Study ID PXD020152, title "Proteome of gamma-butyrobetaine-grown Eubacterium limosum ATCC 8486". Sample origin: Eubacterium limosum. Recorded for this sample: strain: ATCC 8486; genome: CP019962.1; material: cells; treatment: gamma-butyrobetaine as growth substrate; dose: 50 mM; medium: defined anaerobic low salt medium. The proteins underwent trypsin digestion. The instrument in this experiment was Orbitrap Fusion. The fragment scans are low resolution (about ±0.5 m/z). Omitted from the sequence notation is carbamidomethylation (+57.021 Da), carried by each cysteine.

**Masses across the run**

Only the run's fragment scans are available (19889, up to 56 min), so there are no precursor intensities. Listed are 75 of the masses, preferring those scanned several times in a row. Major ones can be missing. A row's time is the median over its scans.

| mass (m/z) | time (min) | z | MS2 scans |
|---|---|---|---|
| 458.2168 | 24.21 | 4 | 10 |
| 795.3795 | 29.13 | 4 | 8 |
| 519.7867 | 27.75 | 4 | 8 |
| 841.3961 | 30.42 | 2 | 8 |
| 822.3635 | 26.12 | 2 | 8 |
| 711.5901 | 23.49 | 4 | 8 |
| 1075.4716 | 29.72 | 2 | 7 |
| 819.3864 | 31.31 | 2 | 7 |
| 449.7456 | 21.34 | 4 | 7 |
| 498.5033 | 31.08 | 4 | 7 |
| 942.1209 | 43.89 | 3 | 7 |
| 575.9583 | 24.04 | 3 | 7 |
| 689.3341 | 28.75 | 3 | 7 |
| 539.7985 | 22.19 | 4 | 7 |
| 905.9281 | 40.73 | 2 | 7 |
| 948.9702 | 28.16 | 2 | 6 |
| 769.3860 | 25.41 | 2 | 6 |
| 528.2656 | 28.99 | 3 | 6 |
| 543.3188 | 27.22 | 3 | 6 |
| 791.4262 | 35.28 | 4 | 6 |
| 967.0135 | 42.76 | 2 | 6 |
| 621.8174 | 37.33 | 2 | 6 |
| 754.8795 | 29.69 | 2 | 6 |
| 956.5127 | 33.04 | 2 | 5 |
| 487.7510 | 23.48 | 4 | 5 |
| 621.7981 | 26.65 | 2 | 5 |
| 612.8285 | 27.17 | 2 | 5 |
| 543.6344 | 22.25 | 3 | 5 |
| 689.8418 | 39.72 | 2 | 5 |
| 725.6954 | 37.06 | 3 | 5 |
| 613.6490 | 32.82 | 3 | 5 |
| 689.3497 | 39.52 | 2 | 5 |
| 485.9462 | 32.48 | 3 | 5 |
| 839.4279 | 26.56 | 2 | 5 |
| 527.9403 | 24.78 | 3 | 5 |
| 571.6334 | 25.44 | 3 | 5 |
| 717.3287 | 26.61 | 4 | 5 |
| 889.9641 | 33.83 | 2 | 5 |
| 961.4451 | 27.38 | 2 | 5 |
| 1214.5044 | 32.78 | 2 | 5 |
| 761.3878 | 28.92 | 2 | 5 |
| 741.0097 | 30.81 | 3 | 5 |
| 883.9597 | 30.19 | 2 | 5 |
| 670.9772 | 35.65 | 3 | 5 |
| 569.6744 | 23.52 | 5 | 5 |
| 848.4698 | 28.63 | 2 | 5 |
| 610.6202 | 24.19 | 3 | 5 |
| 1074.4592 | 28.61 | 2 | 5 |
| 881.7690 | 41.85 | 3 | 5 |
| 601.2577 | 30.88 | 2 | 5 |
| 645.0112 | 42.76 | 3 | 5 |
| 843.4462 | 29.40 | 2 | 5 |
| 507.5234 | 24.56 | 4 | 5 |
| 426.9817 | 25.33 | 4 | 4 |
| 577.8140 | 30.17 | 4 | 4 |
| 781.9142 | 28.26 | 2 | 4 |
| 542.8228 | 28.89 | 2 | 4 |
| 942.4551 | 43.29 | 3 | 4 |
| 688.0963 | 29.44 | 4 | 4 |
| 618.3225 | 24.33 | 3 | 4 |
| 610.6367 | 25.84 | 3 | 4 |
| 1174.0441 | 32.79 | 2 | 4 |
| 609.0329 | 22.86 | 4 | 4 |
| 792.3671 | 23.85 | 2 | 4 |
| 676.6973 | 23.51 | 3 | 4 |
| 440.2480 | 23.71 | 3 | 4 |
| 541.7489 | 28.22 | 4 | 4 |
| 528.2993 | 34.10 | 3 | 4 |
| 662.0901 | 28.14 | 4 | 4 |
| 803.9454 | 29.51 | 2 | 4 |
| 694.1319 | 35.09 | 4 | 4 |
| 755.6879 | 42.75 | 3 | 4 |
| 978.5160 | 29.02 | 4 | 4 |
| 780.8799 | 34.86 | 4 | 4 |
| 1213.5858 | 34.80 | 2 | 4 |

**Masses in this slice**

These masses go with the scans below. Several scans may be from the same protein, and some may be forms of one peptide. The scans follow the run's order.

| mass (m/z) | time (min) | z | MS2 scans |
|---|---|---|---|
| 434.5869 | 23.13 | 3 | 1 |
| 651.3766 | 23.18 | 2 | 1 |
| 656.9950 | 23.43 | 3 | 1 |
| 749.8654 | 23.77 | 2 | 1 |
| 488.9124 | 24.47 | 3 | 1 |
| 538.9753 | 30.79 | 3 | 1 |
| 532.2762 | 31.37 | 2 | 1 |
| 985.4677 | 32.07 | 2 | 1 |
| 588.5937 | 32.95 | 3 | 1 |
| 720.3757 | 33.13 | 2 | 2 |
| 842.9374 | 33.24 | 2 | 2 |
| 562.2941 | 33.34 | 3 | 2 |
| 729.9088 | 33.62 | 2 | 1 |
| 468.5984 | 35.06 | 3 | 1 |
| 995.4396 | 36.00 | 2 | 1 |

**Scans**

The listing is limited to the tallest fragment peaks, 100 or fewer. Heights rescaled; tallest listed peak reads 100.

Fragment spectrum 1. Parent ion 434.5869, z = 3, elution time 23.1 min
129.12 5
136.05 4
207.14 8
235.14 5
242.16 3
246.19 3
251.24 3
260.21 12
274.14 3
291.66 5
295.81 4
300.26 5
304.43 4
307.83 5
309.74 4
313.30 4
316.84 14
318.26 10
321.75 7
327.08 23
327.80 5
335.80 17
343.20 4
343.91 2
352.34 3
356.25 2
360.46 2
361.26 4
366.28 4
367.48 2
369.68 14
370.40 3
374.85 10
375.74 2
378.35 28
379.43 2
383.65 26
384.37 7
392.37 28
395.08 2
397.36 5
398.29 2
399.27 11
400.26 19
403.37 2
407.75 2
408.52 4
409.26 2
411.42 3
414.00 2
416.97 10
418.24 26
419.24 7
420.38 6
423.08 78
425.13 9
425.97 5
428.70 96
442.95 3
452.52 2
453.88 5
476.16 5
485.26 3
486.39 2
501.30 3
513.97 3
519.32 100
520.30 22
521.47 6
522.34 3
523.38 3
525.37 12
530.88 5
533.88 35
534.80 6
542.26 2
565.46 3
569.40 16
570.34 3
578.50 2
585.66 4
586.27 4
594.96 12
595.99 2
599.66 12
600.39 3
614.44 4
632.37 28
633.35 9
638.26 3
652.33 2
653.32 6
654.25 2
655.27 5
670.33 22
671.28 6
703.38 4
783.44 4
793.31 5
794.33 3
Assigned peaks: 260.21 -> y2 +LK; 361.26 -> y3 +T; 418.24 -> y4 +G; 519.32 -> y5 +T; 632.37 -> y6 +L; 316.84 -> y6^2; 703.38 -> y7 +A; 594.96 -> y11^2; 356.25 -> b3 +LKN; 485.26 -> b4 +E; 670.33 -> b6 +NA; 335.80 -> b6^2; 783.44 -> b7 +L; 392.37 -> b7^2; 501.30 -> y5-18; 569.40 -> b11-18^2; 400.26 -> y4-18 or y8-18^2; 428.70 -> p-18^3; 419.24 -> y4 M+1; 520.30 -> y5 M+1; 633.35 -> y6 M+1; 671.28 -> b6 M+1
Rank 1: LKNENALTGTLK [very high]
Source protein: LemA family protein (B2M23_00395, A0AAC9QQY3)

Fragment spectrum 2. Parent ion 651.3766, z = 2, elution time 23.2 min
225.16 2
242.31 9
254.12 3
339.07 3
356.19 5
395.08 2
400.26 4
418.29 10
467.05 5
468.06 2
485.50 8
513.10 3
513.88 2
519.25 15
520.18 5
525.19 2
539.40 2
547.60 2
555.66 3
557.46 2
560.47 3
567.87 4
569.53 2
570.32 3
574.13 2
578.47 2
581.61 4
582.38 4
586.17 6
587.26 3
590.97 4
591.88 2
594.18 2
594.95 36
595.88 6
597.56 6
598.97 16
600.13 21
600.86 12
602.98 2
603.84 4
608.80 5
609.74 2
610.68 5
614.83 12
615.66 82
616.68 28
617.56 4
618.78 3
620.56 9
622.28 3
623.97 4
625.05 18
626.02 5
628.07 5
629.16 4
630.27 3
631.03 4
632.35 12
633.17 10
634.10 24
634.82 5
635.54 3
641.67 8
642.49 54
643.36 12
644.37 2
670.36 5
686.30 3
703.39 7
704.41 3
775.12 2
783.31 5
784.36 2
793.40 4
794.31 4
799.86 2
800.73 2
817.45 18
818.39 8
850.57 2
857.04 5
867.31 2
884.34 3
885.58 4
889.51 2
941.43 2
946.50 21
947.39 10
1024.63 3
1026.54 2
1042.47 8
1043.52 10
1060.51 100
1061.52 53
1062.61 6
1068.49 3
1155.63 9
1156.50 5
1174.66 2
Same neutral mass as scan 1, in a different charge state and at about the same time. Recurring here: that scan's b3, b6, b7, y4, y5, y6, y7 and y11^2.
Assigned peaks: 418.29 -> y4; 519.25 -> y5 +T; 632.35 -> y6 +L; 703.39 -> y7 +A; 817.45 -> y8 +N; 946.50 -> y9 +E; 1060.51 -> y10 +N; 594.95 -> y11^2 +K; 356.19 -> b3 +LKN; 670.36 -> b6 +ENA; 783.31 -> b7 +L; 941.43 -> b9 +TG; 1042.47 -> b10 +T; 1155.63 -> b11 +L; 1043.52 -> y10-17; 225.16 -> b2-17; 339.07 -> b3-17; 642.49 -> p-18^2; 520.18 -> y5 M+1; 704.41 -> y7 M+1; 784.36 -> b7 M+1; 818.39 -> y8 M+1; 947.39 -> y9 M+1; 1061.52 -> y10 M+1; 1156.50 -> b11 M+1
Rank 1: LKNENALTGTLK [very high]
Source protein: LemA family protein (B2M23_00395, A0AAC9QQY3)

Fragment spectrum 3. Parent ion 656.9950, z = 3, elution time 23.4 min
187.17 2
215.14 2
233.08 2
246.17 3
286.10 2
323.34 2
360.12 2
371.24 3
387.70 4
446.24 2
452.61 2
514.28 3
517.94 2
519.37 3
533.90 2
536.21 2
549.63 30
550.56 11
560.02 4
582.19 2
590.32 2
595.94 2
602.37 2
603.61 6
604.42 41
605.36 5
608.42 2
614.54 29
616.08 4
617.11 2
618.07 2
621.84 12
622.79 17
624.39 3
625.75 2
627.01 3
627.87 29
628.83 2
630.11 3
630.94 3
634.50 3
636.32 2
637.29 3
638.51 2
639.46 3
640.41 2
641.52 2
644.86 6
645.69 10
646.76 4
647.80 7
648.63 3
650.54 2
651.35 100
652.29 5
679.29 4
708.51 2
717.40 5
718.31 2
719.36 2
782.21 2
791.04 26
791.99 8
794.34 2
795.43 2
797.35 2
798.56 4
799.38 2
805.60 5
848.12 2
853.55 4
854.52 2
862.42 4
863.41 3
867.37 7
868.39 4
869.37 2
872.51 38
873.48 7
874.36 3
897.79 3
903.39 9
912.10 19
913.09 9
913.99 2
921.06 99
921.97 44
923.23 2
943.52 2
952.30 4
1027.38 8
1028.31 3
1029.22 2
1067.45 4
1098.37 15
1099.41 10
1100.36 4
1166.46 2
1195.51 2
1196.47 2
Assigned peaks: 246.17 -> y2 +VK; 903.39 -> y7; 560.02 -> y9^2 +SQ; 717.40 -> y12^2 +EVS; 791.04 -> y13^2 +F; 872.51 -> y14^2 +Y; 921.06 -> y15^2 +P; 614.54 -> y15^3; 533.90 -> b9^2; 805.60 -> b13^2; 862.42 -> b14^2 +N; 371.24 -> b3-18; 912.10 -> b15^2 or y15-18^2; 651.35 -> p-18^3
Rank 1: KPYFEVSSQEERENVK [very high]
Source protein: LemA family protein (B2M23_00395, A0AAC9QQY3)

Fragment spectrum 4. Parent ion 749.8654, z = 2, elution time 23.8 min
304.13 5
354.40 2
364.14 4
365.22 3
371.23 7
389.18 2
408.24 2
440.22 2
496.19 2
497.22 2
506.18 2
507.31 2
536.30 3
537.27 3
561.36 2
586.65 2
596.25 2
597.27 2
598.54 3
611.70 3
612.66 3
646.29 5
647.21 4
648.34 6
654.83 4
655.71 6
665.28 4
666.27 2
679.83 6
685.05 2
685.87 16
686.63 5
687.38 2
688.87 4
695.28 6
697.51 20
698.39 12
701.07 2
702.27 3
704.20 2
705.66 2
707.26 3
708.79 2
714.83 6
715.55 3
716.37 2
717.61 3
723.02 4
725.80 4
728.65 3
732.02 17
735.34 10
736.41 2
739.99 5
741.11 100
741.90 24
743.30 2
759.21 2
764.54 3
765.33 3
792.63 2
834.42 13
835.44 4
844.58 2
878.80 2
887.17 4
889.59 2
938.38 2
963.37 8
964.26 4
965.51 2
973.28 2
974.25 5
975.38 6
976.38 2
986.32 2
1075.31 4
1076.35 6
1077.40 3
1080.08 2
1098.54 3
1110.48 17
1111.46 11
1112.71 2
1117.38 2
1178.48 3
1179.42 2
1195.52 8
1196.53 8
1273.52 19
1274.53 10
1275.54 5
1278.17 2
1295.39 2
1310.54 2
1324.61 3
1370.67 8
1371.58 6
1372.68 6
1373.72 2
Assigned peaks: 304.13 -> y2 +ER; 561.36 -> y4 +QE; 735.34 -> y6 +SS; 834.42 -> y7 +V; 963.37 -> y8 +E; 1110.48 -> y9 +F; 1273.52 -> y10 +Y; 1370.67 -> y11 +P; 685.87 -> y11^2; 536.30 -> b4; 665.28 -> b5 +E; 764.54 -> b6 +V; 1195.52 -> b10; 1324.61 -> b11 +E; 371.23 -> b3-18; 1178.48 -> b10-17; 741.11 -> p-18^2; 666.27 -> b5 M+1; 835.44 -> y7 M+1; 964.26 -> y8 M+1; 1111.46 -> y9 M+1; 1179.42 -> b10-17 M+1; 1274.53 -> y10 M+1; 1371.58 -> y11 M+1
Rank 1: KPYFEVSSQEER [very high]
Source protein: LemA family protein (B2M23_00395, A0AAC9QQY3)

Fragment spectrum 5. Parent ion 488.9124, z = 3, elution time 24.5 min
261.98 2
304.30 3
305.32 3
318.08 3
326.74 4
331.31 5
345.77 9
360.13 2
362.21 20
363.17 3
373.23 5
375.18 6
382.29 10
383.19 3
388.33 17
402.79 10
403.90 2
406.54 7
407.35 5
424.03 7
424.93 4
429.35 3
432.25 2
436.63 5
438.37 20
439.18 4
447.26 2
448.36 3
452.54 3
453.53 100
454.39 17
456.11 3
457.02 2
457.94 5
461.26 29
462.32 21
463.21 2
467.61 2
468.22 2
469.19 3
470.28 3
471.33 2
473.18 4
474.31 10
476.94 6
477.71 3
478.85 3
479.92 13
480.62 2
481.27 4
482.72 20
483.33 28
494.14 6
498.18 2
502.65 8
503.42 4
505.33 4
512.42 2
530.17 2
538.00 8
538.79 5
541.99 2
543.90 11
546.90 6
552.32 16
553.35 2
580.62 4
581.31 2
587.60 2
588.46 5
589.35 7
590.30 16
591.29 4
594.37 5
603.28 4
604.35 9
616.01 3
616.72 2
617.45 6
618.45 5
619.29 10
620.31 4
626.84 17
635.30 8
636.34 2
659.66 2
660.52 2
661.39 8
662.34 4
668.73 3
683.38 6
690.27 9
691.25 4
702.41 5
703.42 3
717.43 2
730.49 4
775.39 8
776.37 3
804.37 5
Assigned peaks: 362.21 -> y4; 461.26 -> y5 +V; 590.30 -> y6 +E; 661.39 -> y7 +A; 775.39 -> y8 +N; 388.33 -> y8^2; 373.23 -> b3 +KMI; 619.29 -> b5 +DM; 690.27 -> b6 +A; 345.77 -> b6^2; 804.37 -> b7 +N; 402.79 -> b7^2; 438.37 -> b8^2 +A; 552.32 -> b10^2 +EV; 363.17 -> y4 M+1; 620.31 -> b5 M+1; 691.25 -> b6 M+1; 776.37 -> y8 M+1
Rank 1: KMIDMANAEVGSAK [very high]
Source protein: Uncharacterized protein (B2M23_07925, A0A0U2MHS1)

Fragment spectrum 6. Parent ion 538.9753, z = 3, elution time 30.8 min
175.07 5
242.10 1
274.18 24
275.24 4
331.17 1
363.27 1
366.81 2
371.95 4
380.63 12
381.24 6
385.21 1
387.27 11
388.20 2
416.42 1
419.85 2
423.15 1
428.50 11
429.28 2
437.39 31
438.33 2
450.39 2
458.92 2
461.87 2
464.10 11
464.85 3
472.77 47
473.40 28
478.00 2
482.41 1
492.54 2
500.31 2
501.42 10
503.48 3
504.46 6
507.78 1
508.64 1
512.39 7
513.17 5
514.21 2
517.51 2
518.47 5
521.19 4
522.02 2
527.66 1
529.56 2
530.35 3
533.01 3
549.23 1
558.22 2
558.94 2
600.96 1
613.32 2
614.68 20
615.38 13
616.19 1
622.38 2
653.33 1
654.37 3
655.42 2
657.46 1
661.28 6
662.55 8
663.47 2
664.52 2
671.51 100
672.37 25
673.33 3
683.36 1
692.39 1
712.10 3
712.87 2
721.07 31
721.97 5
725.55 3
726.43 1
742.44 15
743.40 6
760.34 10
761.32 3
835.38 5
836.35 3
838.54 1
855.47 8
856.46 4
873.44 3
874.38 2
Assigned peaks: 175.07 -> y1 +R; 274.18 -> y2 +V; 387.27 -> y3 +L; 500.31 -> y4 +I; 742.44 -> y7 +AGN; 615.38 -> y11^2; 661.28 -> b6; 760.34 -> b7 +V; 380.63 -> b7^2; 873.44 -> b8 +L; 437.39 -> b8^2; 472.77 -> b9^2 +A; 501.42 -> b10^2 +G; 614.68 -> b12^2 +NI; 721.07 -> b14^2 +LV; 654.37 -> y6-17; 428.50 -> y8^2 or b8-18^2; 671.51 -> y6 or b13^2; 388.20 -> y3 M+1; 655.42 -> y6-17 M+1; 743.40 -> y7 M+1; 761.32 -> b7 M+1; 874.38 -> b8 M+1
Rank 1: RGDGQFVLAGNILVR [very high]
Source protein: Large ribosomal subunit protein bL27 (rpmA, A0A0U3FZ35)

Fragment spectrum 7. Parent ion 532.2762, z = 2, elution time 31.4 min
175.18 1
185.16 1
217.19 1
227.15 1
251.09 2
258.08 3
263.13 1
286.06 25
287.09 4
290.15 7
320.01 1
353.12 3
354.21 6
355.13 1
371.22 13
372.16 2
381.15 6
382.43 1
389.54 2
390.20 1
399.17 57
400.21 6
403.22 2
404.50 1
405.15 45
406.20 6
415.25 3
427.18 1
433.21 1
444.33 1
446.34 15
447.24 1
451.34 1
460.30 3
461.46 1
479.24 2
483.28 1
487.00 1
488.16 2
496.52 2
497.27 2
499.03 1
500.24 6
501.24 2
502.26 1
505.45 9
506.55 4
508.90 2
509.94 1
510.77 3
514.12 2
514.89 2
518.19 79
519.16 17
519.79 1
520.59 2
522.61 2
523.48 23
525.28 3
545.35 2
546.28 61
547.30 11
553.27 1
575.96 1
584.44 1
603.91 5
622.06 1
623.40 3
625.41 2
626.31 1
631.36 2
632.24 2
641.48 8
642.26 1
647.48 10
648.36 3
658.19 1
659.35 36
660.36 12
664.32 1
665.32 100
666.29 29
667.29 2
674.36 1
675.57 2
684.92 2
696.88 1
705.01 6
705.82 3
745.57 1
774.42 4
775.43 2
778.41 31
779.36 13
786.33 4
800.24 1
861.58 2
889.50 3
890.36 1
Assigned peaks: 290.15 -> y2 +DR; 405.15 -> y3 +N[Deamidated]; 518.19 -> y4 +I; 665.32 -> y5 +F; 778.41 -> y6 +L; 446.34 -> y7^2 +I; 286.06 -> b3 +GDI; 399.17 -> b4 +L; 546.28 -> b5 +F; 659.35 -> b6 +I; 774.42 -> b7 +N[Deamidated]; 889.50 -> b8 +D; 500.24 -> y4-18; 381.15 -> b4-18; 258.08 -> a3; 371.22 -> a4; 631.36 -> a6; 523.48 -> p-18^2; 400.21 -> b4 M+1; 406.20 -> y3 M+1; 519.16 -> y4 M+1; 547.30 -> b5 M+1; 660.36 -> b6 M+1; 666.29 -> y5 M+1; 775.43 -> b7 M+1; 779.36 -> y6 M+1; 890.36 -> b8 M+1
Rank 1: GDILFIN[Deamidated]DR [very high]
Source protein: Uncharacterized protein (B2M23_07925, A0A0U2MHS1)

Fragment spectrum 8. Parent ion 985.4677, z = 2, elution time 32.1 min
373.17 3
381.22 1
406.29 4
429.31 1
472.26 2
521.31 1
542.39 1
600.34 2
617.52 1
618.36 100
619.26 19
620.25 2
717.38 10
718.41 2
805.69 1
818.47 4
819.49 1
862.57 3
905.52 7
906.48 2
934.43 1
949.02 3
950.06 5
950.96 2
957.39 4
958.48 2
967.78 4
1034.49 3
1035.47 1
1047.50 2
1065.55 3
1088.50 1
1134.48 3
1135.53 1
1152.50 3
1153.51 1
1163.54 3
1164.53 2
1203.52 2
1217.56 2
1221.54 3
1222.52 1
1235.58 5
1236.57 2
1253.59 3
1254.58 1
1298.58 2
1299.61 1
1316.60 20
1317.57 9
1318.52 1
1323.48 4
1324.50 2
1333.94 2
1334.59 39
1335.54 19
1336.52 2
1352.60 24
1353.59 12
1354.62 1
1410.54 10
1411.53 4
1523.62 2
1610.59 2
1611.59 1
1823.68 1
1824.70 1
Assigned peaks: 406.29 -> y3 +CVK; 521.31 -> y4 +D; 618.36 -> y5 +P; 717.38 -> y6 +V; 818.47 -> y7 +T; 905.52 -> y8 +S; 1034.49 -> y9 +E; 1163.54 -> y10 +E; 1323.48 -> y11 +C; 1410.54 -> y12 +S; 862.57 -> y15^2 +LSL; 1065.55 -> b9; 1152.50 -> b10 +S; 1253.59 -> b11 +T; 1352.60 -> b12 +V; 600.34 -> y5-18; 1134.48 -> b10-18; 1235.58 -> b11-18; 1334.59 -> b12-18; 619.26 -> y5 M+1; 718.41 -> y6 M+1; 819.49 -> y7 M+1; 906.48 -> y8 M+1; 1035.47 -> y9 M+1; 1135.53 -> b10-18 M+1; 1153.51 -> b10 M+1; 1164.53 -> y10 M+1; 1236.57 -> b11-18 M+1; 1254.58 -> b11 M+1; 1324.50 -> y11 M+1; 1335.54 -> b12-18 M+1; 1353.59 -> b12 M+1; 1411.53 -> y12 M+1
Rank 1: FVLSLSCEESTVPDCVK [very high]
Source protein: Uncharacterized protein (B2M23_07925, A0A0U2MHS1)

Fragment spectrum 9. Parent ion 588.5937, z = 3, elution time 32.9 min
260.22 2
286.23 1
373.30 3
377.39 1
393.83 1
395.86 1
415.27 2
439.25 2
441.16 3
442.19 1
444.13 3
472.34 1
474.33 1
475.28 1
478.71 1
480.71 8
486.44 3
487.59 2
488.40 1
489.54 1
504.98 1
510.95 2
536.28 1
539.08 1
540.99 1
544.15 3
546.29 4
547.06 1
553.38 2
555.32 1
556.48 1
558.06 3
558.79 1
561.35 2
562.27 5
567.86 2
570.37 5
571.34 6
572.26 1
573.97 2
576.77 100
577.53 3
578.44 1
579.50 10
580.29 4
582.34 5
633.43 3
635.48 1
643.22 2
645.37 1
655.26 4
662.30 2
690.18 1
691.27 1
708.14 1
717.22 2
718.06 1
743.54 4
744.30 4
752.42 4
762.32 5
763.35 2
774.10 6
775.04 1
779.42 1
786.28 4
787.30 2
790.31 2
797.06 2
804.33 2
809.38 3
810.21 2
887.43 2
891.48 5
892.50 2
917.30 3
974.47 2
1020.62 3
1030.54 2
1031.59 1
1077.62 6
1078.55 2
Assigned peaks: 441.16 -> y3 +YMK; 655.26 -> y5 +DV; 786.28 -> y6 +M; 444.13 -> y7^2 +T; 643.22 -> b6; 790.31 -> b7 +F; 439.25 -> b8^2 +S; 809.38 -> b14^2; 260.22 -> y2-18; 480.71 -> b9-18^2; 787.30 -> y6 M+1
Rank 1: NQAEEAFSTMDVYMK [high]
Source protein: LemA family protein (B2M23_00395, A0AAC9QQY3)

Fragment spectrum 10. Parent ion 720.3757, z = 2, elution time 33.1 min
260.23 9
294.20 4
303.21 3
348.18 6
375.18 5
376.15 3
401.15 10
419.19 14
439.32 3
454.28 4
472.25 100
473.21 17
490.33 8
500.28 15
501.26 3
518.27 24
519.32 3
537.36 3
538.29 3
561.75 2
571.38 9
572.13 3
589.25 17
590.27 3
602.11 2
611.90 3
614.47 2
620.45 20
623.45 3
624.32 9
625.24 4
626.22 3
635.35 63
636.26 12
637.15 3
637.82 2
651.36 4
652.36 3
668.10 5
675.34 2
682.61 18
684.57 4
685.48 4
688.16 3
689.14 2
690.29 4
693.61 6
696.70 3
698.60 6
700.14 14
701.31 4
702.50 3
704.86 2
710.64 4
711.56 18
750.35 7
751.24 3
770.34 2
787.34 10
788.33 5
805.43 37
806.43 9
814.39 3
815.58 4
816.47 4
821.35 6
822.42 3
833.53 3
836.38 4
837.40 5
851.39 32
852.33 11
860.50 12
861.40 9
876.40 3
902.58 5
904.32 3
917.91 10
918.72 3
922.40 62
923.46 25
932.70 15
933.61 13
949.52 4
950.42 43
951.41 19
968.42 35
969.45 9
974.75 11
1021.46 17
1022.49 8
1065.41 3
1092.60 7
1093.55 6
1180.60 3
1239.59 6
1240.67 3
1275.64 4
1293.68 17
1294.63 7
Assigned peaks: 260.23 -> y2 +LK; 375.18 -> y3 +D; 472.25 -> y4 +P; 635.35 -> y5 +Y; 851.39 -> y7 +ES; 922.40 -> y8 +A; 1021.46 -> y9 +V; 1092.60 -> y10 +A; 1239.59 -> y11 +F; 620.45 -> y11^2; 348.18 -> b3 +SLF; 419.19 -> b4 +A; 518.27 -> b5 +V; 589.25 -> b6 +A; 805.43 -> b8 +ES; 968.42 -> b9 +Y; 1065.41 -> b10 +P; 1180.60 -> b11 +D; 1293.68 -> b12 +L; 454.28 -> y4-18; 904.32 -> y8-18; 401.15 -> b4-18; 500.28 -> b5-18; 571.38 -> b6-18; 787.34 -> b8-18; 950.42 -> b9-18; 1275.64 -> b12-18; 490.33 -> a5; 711.56 -> p-18^2; 473.21 -> y4 M+1; 519.32 -> b5 M+1; 590.27 -> b6 M+1; 636.26 -> y5 M+1; 788.33 -> b8-18 M+1; 806.43 -> b8 M+1; 852.33 -> y7 M+1; 923.46 -> y8 M+1; 951.41 -> b9-18 M+1; 969.45 -> b9 M+1; 1022.49 -> y9 M+1; 1093.55 -> y10 M+1; 1240.67 -> y11 M+1; 1294.63 -> b12 M+1
Rank 1: SLFAVAESYPDLK [very high]
Source protein: LemA family protein (B2M23_00395, A0AAC9QQY3)

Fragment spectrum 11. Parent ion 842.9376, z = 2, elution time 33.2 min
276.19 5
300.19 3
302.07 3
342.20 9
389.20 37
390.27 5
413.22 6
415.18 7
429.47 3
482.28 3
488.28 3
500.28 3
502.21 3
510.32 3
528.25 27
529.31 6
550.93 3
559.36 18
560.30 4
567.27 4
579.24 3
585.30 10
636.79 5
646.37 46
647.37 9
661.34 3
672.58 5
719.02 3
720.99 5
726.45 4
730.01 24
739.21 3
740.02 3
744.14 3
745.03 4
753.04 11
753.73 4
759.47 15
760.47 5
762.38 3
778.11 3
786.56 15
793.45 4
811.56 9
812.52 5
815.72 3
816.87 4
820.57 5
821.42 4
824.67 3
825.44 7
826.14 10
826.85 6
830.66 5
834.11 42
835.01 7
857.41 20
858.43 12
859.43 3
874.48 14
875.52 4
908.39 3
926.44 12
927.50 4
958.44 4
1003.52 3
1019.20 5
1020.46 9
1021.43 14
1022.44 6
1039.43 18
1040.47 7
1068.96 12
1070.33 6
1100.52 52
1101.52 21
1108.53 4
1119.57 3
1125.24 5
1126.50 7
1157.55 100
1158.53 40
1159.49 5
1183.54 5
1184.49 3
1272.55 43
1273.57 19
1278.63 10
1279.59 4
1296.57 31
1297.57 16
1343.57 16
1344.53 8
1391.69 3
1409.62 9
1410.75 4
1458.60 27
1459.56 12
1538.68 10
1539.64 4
Assigned peaks: 276.19 -> y2 +EK; 389.20 -> y3 +L; 559.36 -> y5 +GI; 646.37 -> y6 +S; 759.47 -> y7 +I; 874.48 -> y8 +D; 1003.52 -> y9 +E; 1100.52 -> y10 +P; 1157.55 -> y11 +G; 579.24 -> y11^2; 1272.55 -> y12 +D; 636.79 -> y12^2; 1343.57 -> y13 +A; 1458.60 -> y14 +D; 730.01 -> y14^2; 786.56 -> y15^2 +L; 342.20 -> b3 +ILD; 413.22 -> b4 +A; 528.25 -> b5 +D; 585.30 -> b6 +G; 926.44 -> b9 +PED; 1039.43 -> b10 +I; 1126.50 -> b11 +S; 1183.54 -> b12 +G; 1296.57 -> b13 +I; 1409.62 -> b14 +L; 1538.68 -> b15 +E; 857.41 -> y8-17; 510.32 -> b5-18; 567.27 -> b6-18; 908.39 -> b9-18; 1021.43 -> b10-18; 1108.53 -> b11-18; 1278.63 -> b13-18; 1391.69 -> b14-18; 500.28 -> a5; 834.11 -> p-18^2; 390.27 -> y3 M+1; 529.31 -> b5 M+1; 560.30 -> y5 M+1; 647.37 -> y6 M+1; 760.47 -> y7 M+1; 858.43 -> y8-17 M+1; 875.52 -> y8 M+1; 927.50 -> b9 M+1; 1022.44 -> b10-18 M+1; 1040.47 -> b10 M+1; 1101.52 -> y10 M+1; 1158.53 -> y11 M+1; 1184.49 -> b12 M+1; 1273.57 -> y12 M+1; 1279.59 -> b13-18 M+1; 1297.57 -> b13 M+1; 1344.53 -> y13 M+1; 1410.75 -> b14 M+1; 1459.56 -> y14 M+1; 1539.64 -> b15 M+1
Rank 1: ILDADGPEDISGILEK [very high]
Source protein: Uncharacterized protein (B2M23_07925, A0A0U2MHS1)

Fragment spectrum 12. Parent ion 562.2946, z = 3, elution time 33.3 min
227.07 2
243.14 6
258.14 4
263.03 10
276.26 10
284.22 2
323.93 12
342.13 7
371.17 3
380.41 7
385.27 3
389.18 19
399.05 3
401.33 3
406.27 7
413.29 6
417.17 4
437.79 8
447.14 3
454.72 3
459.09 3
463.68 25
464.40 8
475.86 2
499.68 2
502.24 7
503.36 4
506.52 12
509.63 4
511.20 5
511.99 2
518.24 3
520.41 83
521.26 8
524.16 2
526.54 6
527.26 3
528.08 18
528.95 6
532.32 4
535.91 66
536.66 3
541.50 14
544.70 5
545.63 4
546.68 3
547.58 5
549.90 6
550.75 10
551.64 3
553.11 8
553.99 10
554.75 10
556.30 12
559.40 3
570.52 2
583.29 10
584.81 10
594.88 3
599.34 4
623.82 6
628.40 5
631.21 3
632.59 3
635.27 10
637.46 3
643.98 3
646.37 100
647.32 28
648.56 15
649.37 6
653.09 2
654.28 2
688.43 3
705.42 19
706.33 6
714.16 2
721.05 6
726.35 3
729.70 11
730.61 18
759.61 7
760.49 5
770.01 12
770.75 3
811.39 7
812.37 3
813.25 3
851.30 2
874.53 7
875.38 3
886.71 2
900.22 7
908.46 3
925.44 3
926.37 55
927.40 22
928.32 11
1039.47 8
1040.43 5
Same neutral mass as scan 11, at another charge and at about the same time. The peaks in common include that scan's b3, b5, b9, b10, y3, y6, y8 and y14^2.
Assigned peaks: 389.18 -> y3 +LEK; 646.37 -> y6 +SGI; 323.93 -> y6^2; 874.53 -> y8 +DI; 550.75 -> y10^2 +PE; 729.70 -> y14^2; 227.07 -> b2 +IL; 342.13 -> b3 +D; 528.08 -> b5 +AD; 811.39 -> b8 +GPE; 926.37 -> b9 +D; 463.68 -> b9^2; 1039.47 -> b10 +I; 520.41 -> b10^2; 705.42 -> b14^2; 770.01 -> b15^2 +E; 258.14 -> y2-18; 554.75 -> b11-18^2; 583.29 -> b12-18^2; 556.30 -> p-18^3; 528.95 -> b5 M+1; 647.32 -> y6 M+1; 812.37 -> b8 M+1; 875.38 -> y8 M+1; 927.40 -> b9 M+1; 1040.43 -> b10 M+1
Rank 1: ILDADGPEDISGILEK [very high]
Source protein: Uncharacterized protein (B2M23_07925, A0A0U2MHS1)

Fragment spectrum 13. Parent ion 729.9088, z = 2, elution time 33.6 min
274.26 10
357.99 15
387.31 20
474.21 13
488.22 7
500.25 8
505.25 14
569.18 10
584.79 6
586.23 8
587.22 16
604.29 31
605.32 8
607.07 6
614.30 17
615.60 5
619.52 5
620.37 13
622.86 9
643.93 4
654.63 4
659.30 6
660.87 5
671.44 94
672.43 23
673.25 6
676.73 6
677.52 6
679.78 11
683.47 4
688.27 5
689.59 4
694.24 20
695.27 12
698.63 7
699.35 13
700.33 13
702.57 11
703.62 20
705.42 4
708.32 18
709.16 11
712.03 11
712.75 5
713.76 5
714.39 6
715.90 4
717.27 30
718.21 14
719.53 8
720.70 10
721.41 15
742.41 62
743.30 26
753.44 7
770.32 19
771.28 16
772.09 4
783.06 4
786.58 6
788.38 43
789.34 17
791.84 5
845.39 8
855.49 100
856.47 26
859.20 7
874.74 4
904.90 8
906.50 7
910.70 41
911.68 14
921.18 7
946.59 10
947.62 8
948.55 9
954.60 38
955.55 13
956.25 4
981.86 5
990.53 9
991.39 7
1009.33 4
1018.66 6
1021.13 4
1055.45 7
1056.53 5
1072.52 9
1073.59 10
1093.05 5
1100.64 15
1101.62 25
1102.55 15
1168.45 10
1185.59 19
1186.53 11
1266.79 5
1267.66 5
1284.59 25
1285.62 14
Relative to scan 6, the neutral mass is about 156.10 Da lighter. Recurring here: scan 6's y2, y3, y4 and y7. Moved by the same mass: scan 6's b6 to 505.25 (b5 here), b7 to 604.29 (b6 here), b8 to 717.27 (b7 here).
Assigned peaks: 274.26 -> y2 +VR; 387.31 -> y3 +L; 500.25 -> y4 +I; 614.30 -> y5 +N; 671.44 -> y6 +G; 742.41 -> y7 +A; 855.49 -> y8 +L; 954.60 -> y9 +V; 1101.62 -> y10 +F; 643.93 -> y12^2 +GQ; 357.99 -> b4; 505.25 -> b5 +F; 604.29 -> b6 +V; 717.27 -> b7 +L; 788.38 -> b8 +A; 845.39 -> b9 +G; 1072.52 -> b11 +NI; 1185.59 -> b12 +L; 1284.59 -> b13 +V; 488.22 -> b5-17; 586.23 -> b6-18; 587.22 -> b6-17; 699.35 -> b7-18; 700.33 -> b7-17; 770.32 -> b8-18; 1055.45 -> b11-17; 1266.79 -> b13-18; 720.70 -> p-18^2; 605.32 -> b6 M+1; 672.43 -> y6 M+1; 718.21 -> b7 M+1; 743.30 -> y7 M+1; 789.34 -> b8 M+1; 856.47 -> y8 M+1; 955.55 -> y9 M+1; 1056.53 -> b11-17 M+1; 1102.55 -> y10 M+1; 1186.53 -> b12 M+1; 1285.62 -> b13 M+1
Rank 1: GDGQFVLAGNILVR [very high]
Source protein: Large ribosomal subunit protein bL27 (rpmA, A0A0U3FZ35)

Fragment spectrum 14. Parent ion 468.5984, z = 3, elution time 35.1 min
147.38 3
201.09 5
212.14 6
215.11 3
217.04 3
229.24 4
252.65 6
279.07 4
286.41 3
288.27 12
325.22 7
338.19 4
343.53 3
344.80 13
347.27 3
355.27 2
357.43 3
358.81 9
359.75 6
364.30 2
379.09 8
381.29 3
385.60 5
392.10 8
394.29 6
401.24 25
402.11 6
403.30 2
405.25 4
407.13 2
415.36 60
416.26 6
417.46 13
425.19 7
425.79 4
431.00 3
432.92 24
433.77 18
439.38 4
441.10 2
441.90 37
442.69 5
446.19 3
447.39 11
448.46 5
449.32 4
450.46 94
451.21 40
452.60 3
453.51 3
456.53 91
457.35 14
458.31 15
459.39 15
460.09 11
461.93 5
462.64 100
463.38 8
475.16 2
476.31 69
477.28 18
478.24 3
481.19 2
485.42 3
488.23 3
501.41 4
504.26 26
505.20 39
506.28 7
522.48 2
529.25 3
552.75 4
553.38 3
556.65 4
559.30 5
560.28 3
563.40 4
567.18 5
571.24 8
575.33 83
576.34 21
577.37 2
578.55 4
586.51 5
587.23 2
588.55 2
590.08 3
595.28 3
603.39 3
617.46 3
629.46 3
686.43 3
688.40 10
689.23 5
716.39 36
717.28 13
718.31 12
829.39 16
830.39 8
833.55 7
Assigned peaks: 347.27 -> y3 +TVK; 476.31 -> y4 +E; 575.33 -> y5 +V; 288.27 -> y5^2; 688.40 -> y6 +L; 344.80 -> y6^2; 450.46 -> y8^2 +PN; 279.07 -> b2 +YD; 392.10 -> b3 +L; 505.20 -> b4 +I; 716.39 -> b6 +PN; 358.81 -> b6^2; 829.39 -> b7 +L; 415.36 -> b7^2; 458.31 -> y4-18; 462.64 -> p-18^3; 506.28 -> b4 M+1; 576.34 -> y5 M+1; 689.23 -> y6 M+1; 717.28 -> b6 M+1; 830.39 -> b7 M+1
Rank 1: YDLIPNLVETVK [very high]
Source protein: LemA family protein (B2M23_00395, A0AAC9QQY3)

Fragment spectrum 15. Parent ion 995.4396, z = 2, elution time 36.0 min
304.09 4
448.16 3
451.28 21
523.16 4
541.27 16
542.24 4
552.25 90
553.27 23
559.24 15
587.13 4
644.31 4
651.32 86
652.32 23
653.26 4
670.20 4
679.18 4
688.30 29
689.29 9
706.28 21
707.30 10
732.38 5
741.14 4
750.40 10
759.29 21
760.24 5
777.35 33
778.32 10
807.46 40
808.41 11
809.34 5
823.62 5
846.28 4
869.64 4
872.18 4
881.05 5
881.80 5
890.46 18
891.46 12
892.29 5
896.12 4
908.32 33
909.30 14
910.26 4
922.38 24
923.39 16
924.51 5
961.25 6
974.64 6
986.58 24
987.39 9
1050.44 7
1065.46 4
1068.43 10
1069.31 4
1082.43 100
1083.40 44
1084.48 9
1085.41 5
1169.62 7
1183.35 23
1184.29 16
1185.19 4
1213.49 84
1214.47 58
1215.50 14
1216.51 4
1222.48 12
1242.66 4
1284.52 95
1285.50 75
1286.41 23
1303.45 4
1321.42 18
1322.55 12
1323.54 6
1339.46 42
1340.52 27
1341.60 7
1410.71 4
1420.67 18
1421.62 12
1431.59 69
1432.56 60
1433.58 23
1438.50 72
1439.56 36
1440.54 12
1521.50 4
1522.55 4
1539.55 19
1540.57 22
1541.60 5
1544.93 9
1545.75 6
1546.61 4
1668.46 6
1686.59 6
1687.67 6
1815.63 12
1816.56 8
Assigned peaks: 304.09 -> y2 +ER; 451.28 -> y3 +F; 552.25 -> y4 +T; 651.32 -> y5 +V; 750.40 -> y6 +V; 807.46 -> y7 +G; 922.38 -> y8 +D; 1082.43 -> y9 +C; 1213.49 -> y10 +M; 1284.52 -> y11 +A; 1431.59 -> y12 +F; 881.05 -> y15^2 +DTL; 559.24 -> b6; 706.28 -> b7 +F; 777.35 -> b8 +A; 908.32 -> b9 +M; 1068.43 -> b10 +C; 1183.35 -> b11 +D; 1339.46 -> b13 +GV; 1438.50 -> b14 +V; 1539.55 -> b15 +T; 1686.59 -> b16 +F; 1815.63 -> b17 +E; 732.38 -> y6-18; 1065.46 -> y9-17; 541.27 -> b6-18; 688.30 -> b7-18; 759.29 -> b8-18; 1050.44 -> b10-18; 1222.48 -> b12-18; 1321.42 -> b13-18; 1521.50 -> b15-18; 986.58 -> p-18^2; 542.24 -> b6-18 M+1; 553.27 -> y4 M+1; 652.32 -> y5 M+1; 689.29 -> b7-18 M+1; 707.30 -> b7 M+1; 778.32 -> b8 M+1; 808.41 -> y7 M+1; 909.30 -> b9 M+1; 923.39 -> y8 M+1; 1069.31 -> b10 M+1; 1083.40 -> y9 M+1; 1184.29 -> b11 M+1; 1214.47 -> y10 M+1; 1285.50 -> y11 M+1; 1322.55 -> b13-18 M+1; 1340.52 -> b13 M+1; 1432.56 -> y12 M+1; 1439.56 -> b14 M+1; 1522.55 -> b15-18 M+1; 1540.57 -> b15 M+1; 1687.67 -> b16 M+1; 1816.56 -> b17 M+1
Rank 1: GGDDTLFAMCDGVVTFER [very high]
Source protein: Large ribosomal subunit protein bL27 (rpmA, A0A0U3FZ35)

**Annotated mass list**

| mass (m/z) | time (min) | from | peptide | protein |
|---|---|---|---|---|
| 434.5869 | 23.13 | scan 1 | LKNENALTGTLK | LemA family protein (A0AAC9QQY3) |
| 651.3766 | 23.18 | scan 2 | LKNENALTGTLK | LemA family protein (A0AAC9QQY3) |
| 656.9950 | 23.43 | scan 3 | KPYFEVSSQEERENVK | LemA family protein (A0AAC9QQY3) |
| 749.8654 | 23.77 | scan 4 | KPYFEVSSQEER | LemA family protein (A0AAC9QQY3) |
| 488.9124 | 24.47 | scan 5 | KMIDMANAEVGSAK | Uncharacterized protein (A0A0U2MHS1) |
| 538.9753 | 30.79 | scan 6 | RGDGQFVLAGNILVR | rpmA |
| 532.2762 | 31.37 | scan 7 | GDILFIN[Deamidated]DR | Uncharacterized protein (A0A0U2MHS1) |
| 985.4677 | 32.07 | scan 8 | FVLSLSCEESTVPDCVK | Uncharacterized protein (A0A0U2MHS1) |
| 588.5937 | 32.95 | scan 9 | NQAEEAFSTMDVYMK | LemA family protein (A0AAC9QQY3) |
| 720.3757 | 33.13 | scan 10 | SLFAVAESYPDLK | LemA family protein (A0AAC9QQY3) |
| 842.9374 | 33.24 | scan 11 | ILDADGPEDISGILEK | Uncharacterized protein (A0A0U2MHS1) |
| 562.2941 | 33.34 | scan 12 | ILDADGPEDISGILEK | Uncharacterized protein (A0A0U2MHS1) |
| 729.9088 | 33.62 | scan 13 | GDGQFVLAGNILVR | rpmA |
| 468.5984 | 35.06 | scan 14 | YDLIPNLVETVK | LemA family protein (A0AAC9QQY3) |
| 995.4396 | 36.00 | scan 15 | GGDDTLFAMCDGVVTFER | rpmA |

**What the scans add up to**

- Scans 1, 2, 3, 4, 9, 10 and 14: 6 peptides of LemA family protein (B2M23_00395, A0AAC9QQY3). These scans cover residues 30-44, 47-58, 88-112 and 166-181 of its 184 residues.
- Scans 5, 7, 8, 11 and 12: 4 peptides of Uncharacterized protein (B2M23_07925, A0A0U2MHS1). These scans cover residues 16-38, 90-105 and 117-133 of its 136 residues.
- Scans 6, 13 and 15: 3 peptides of Large ribosomal subunit protein bL27 (rpmA, A0A0U3FZ35). These scans cover residues 33-47 and 62-79 of its 95 residues.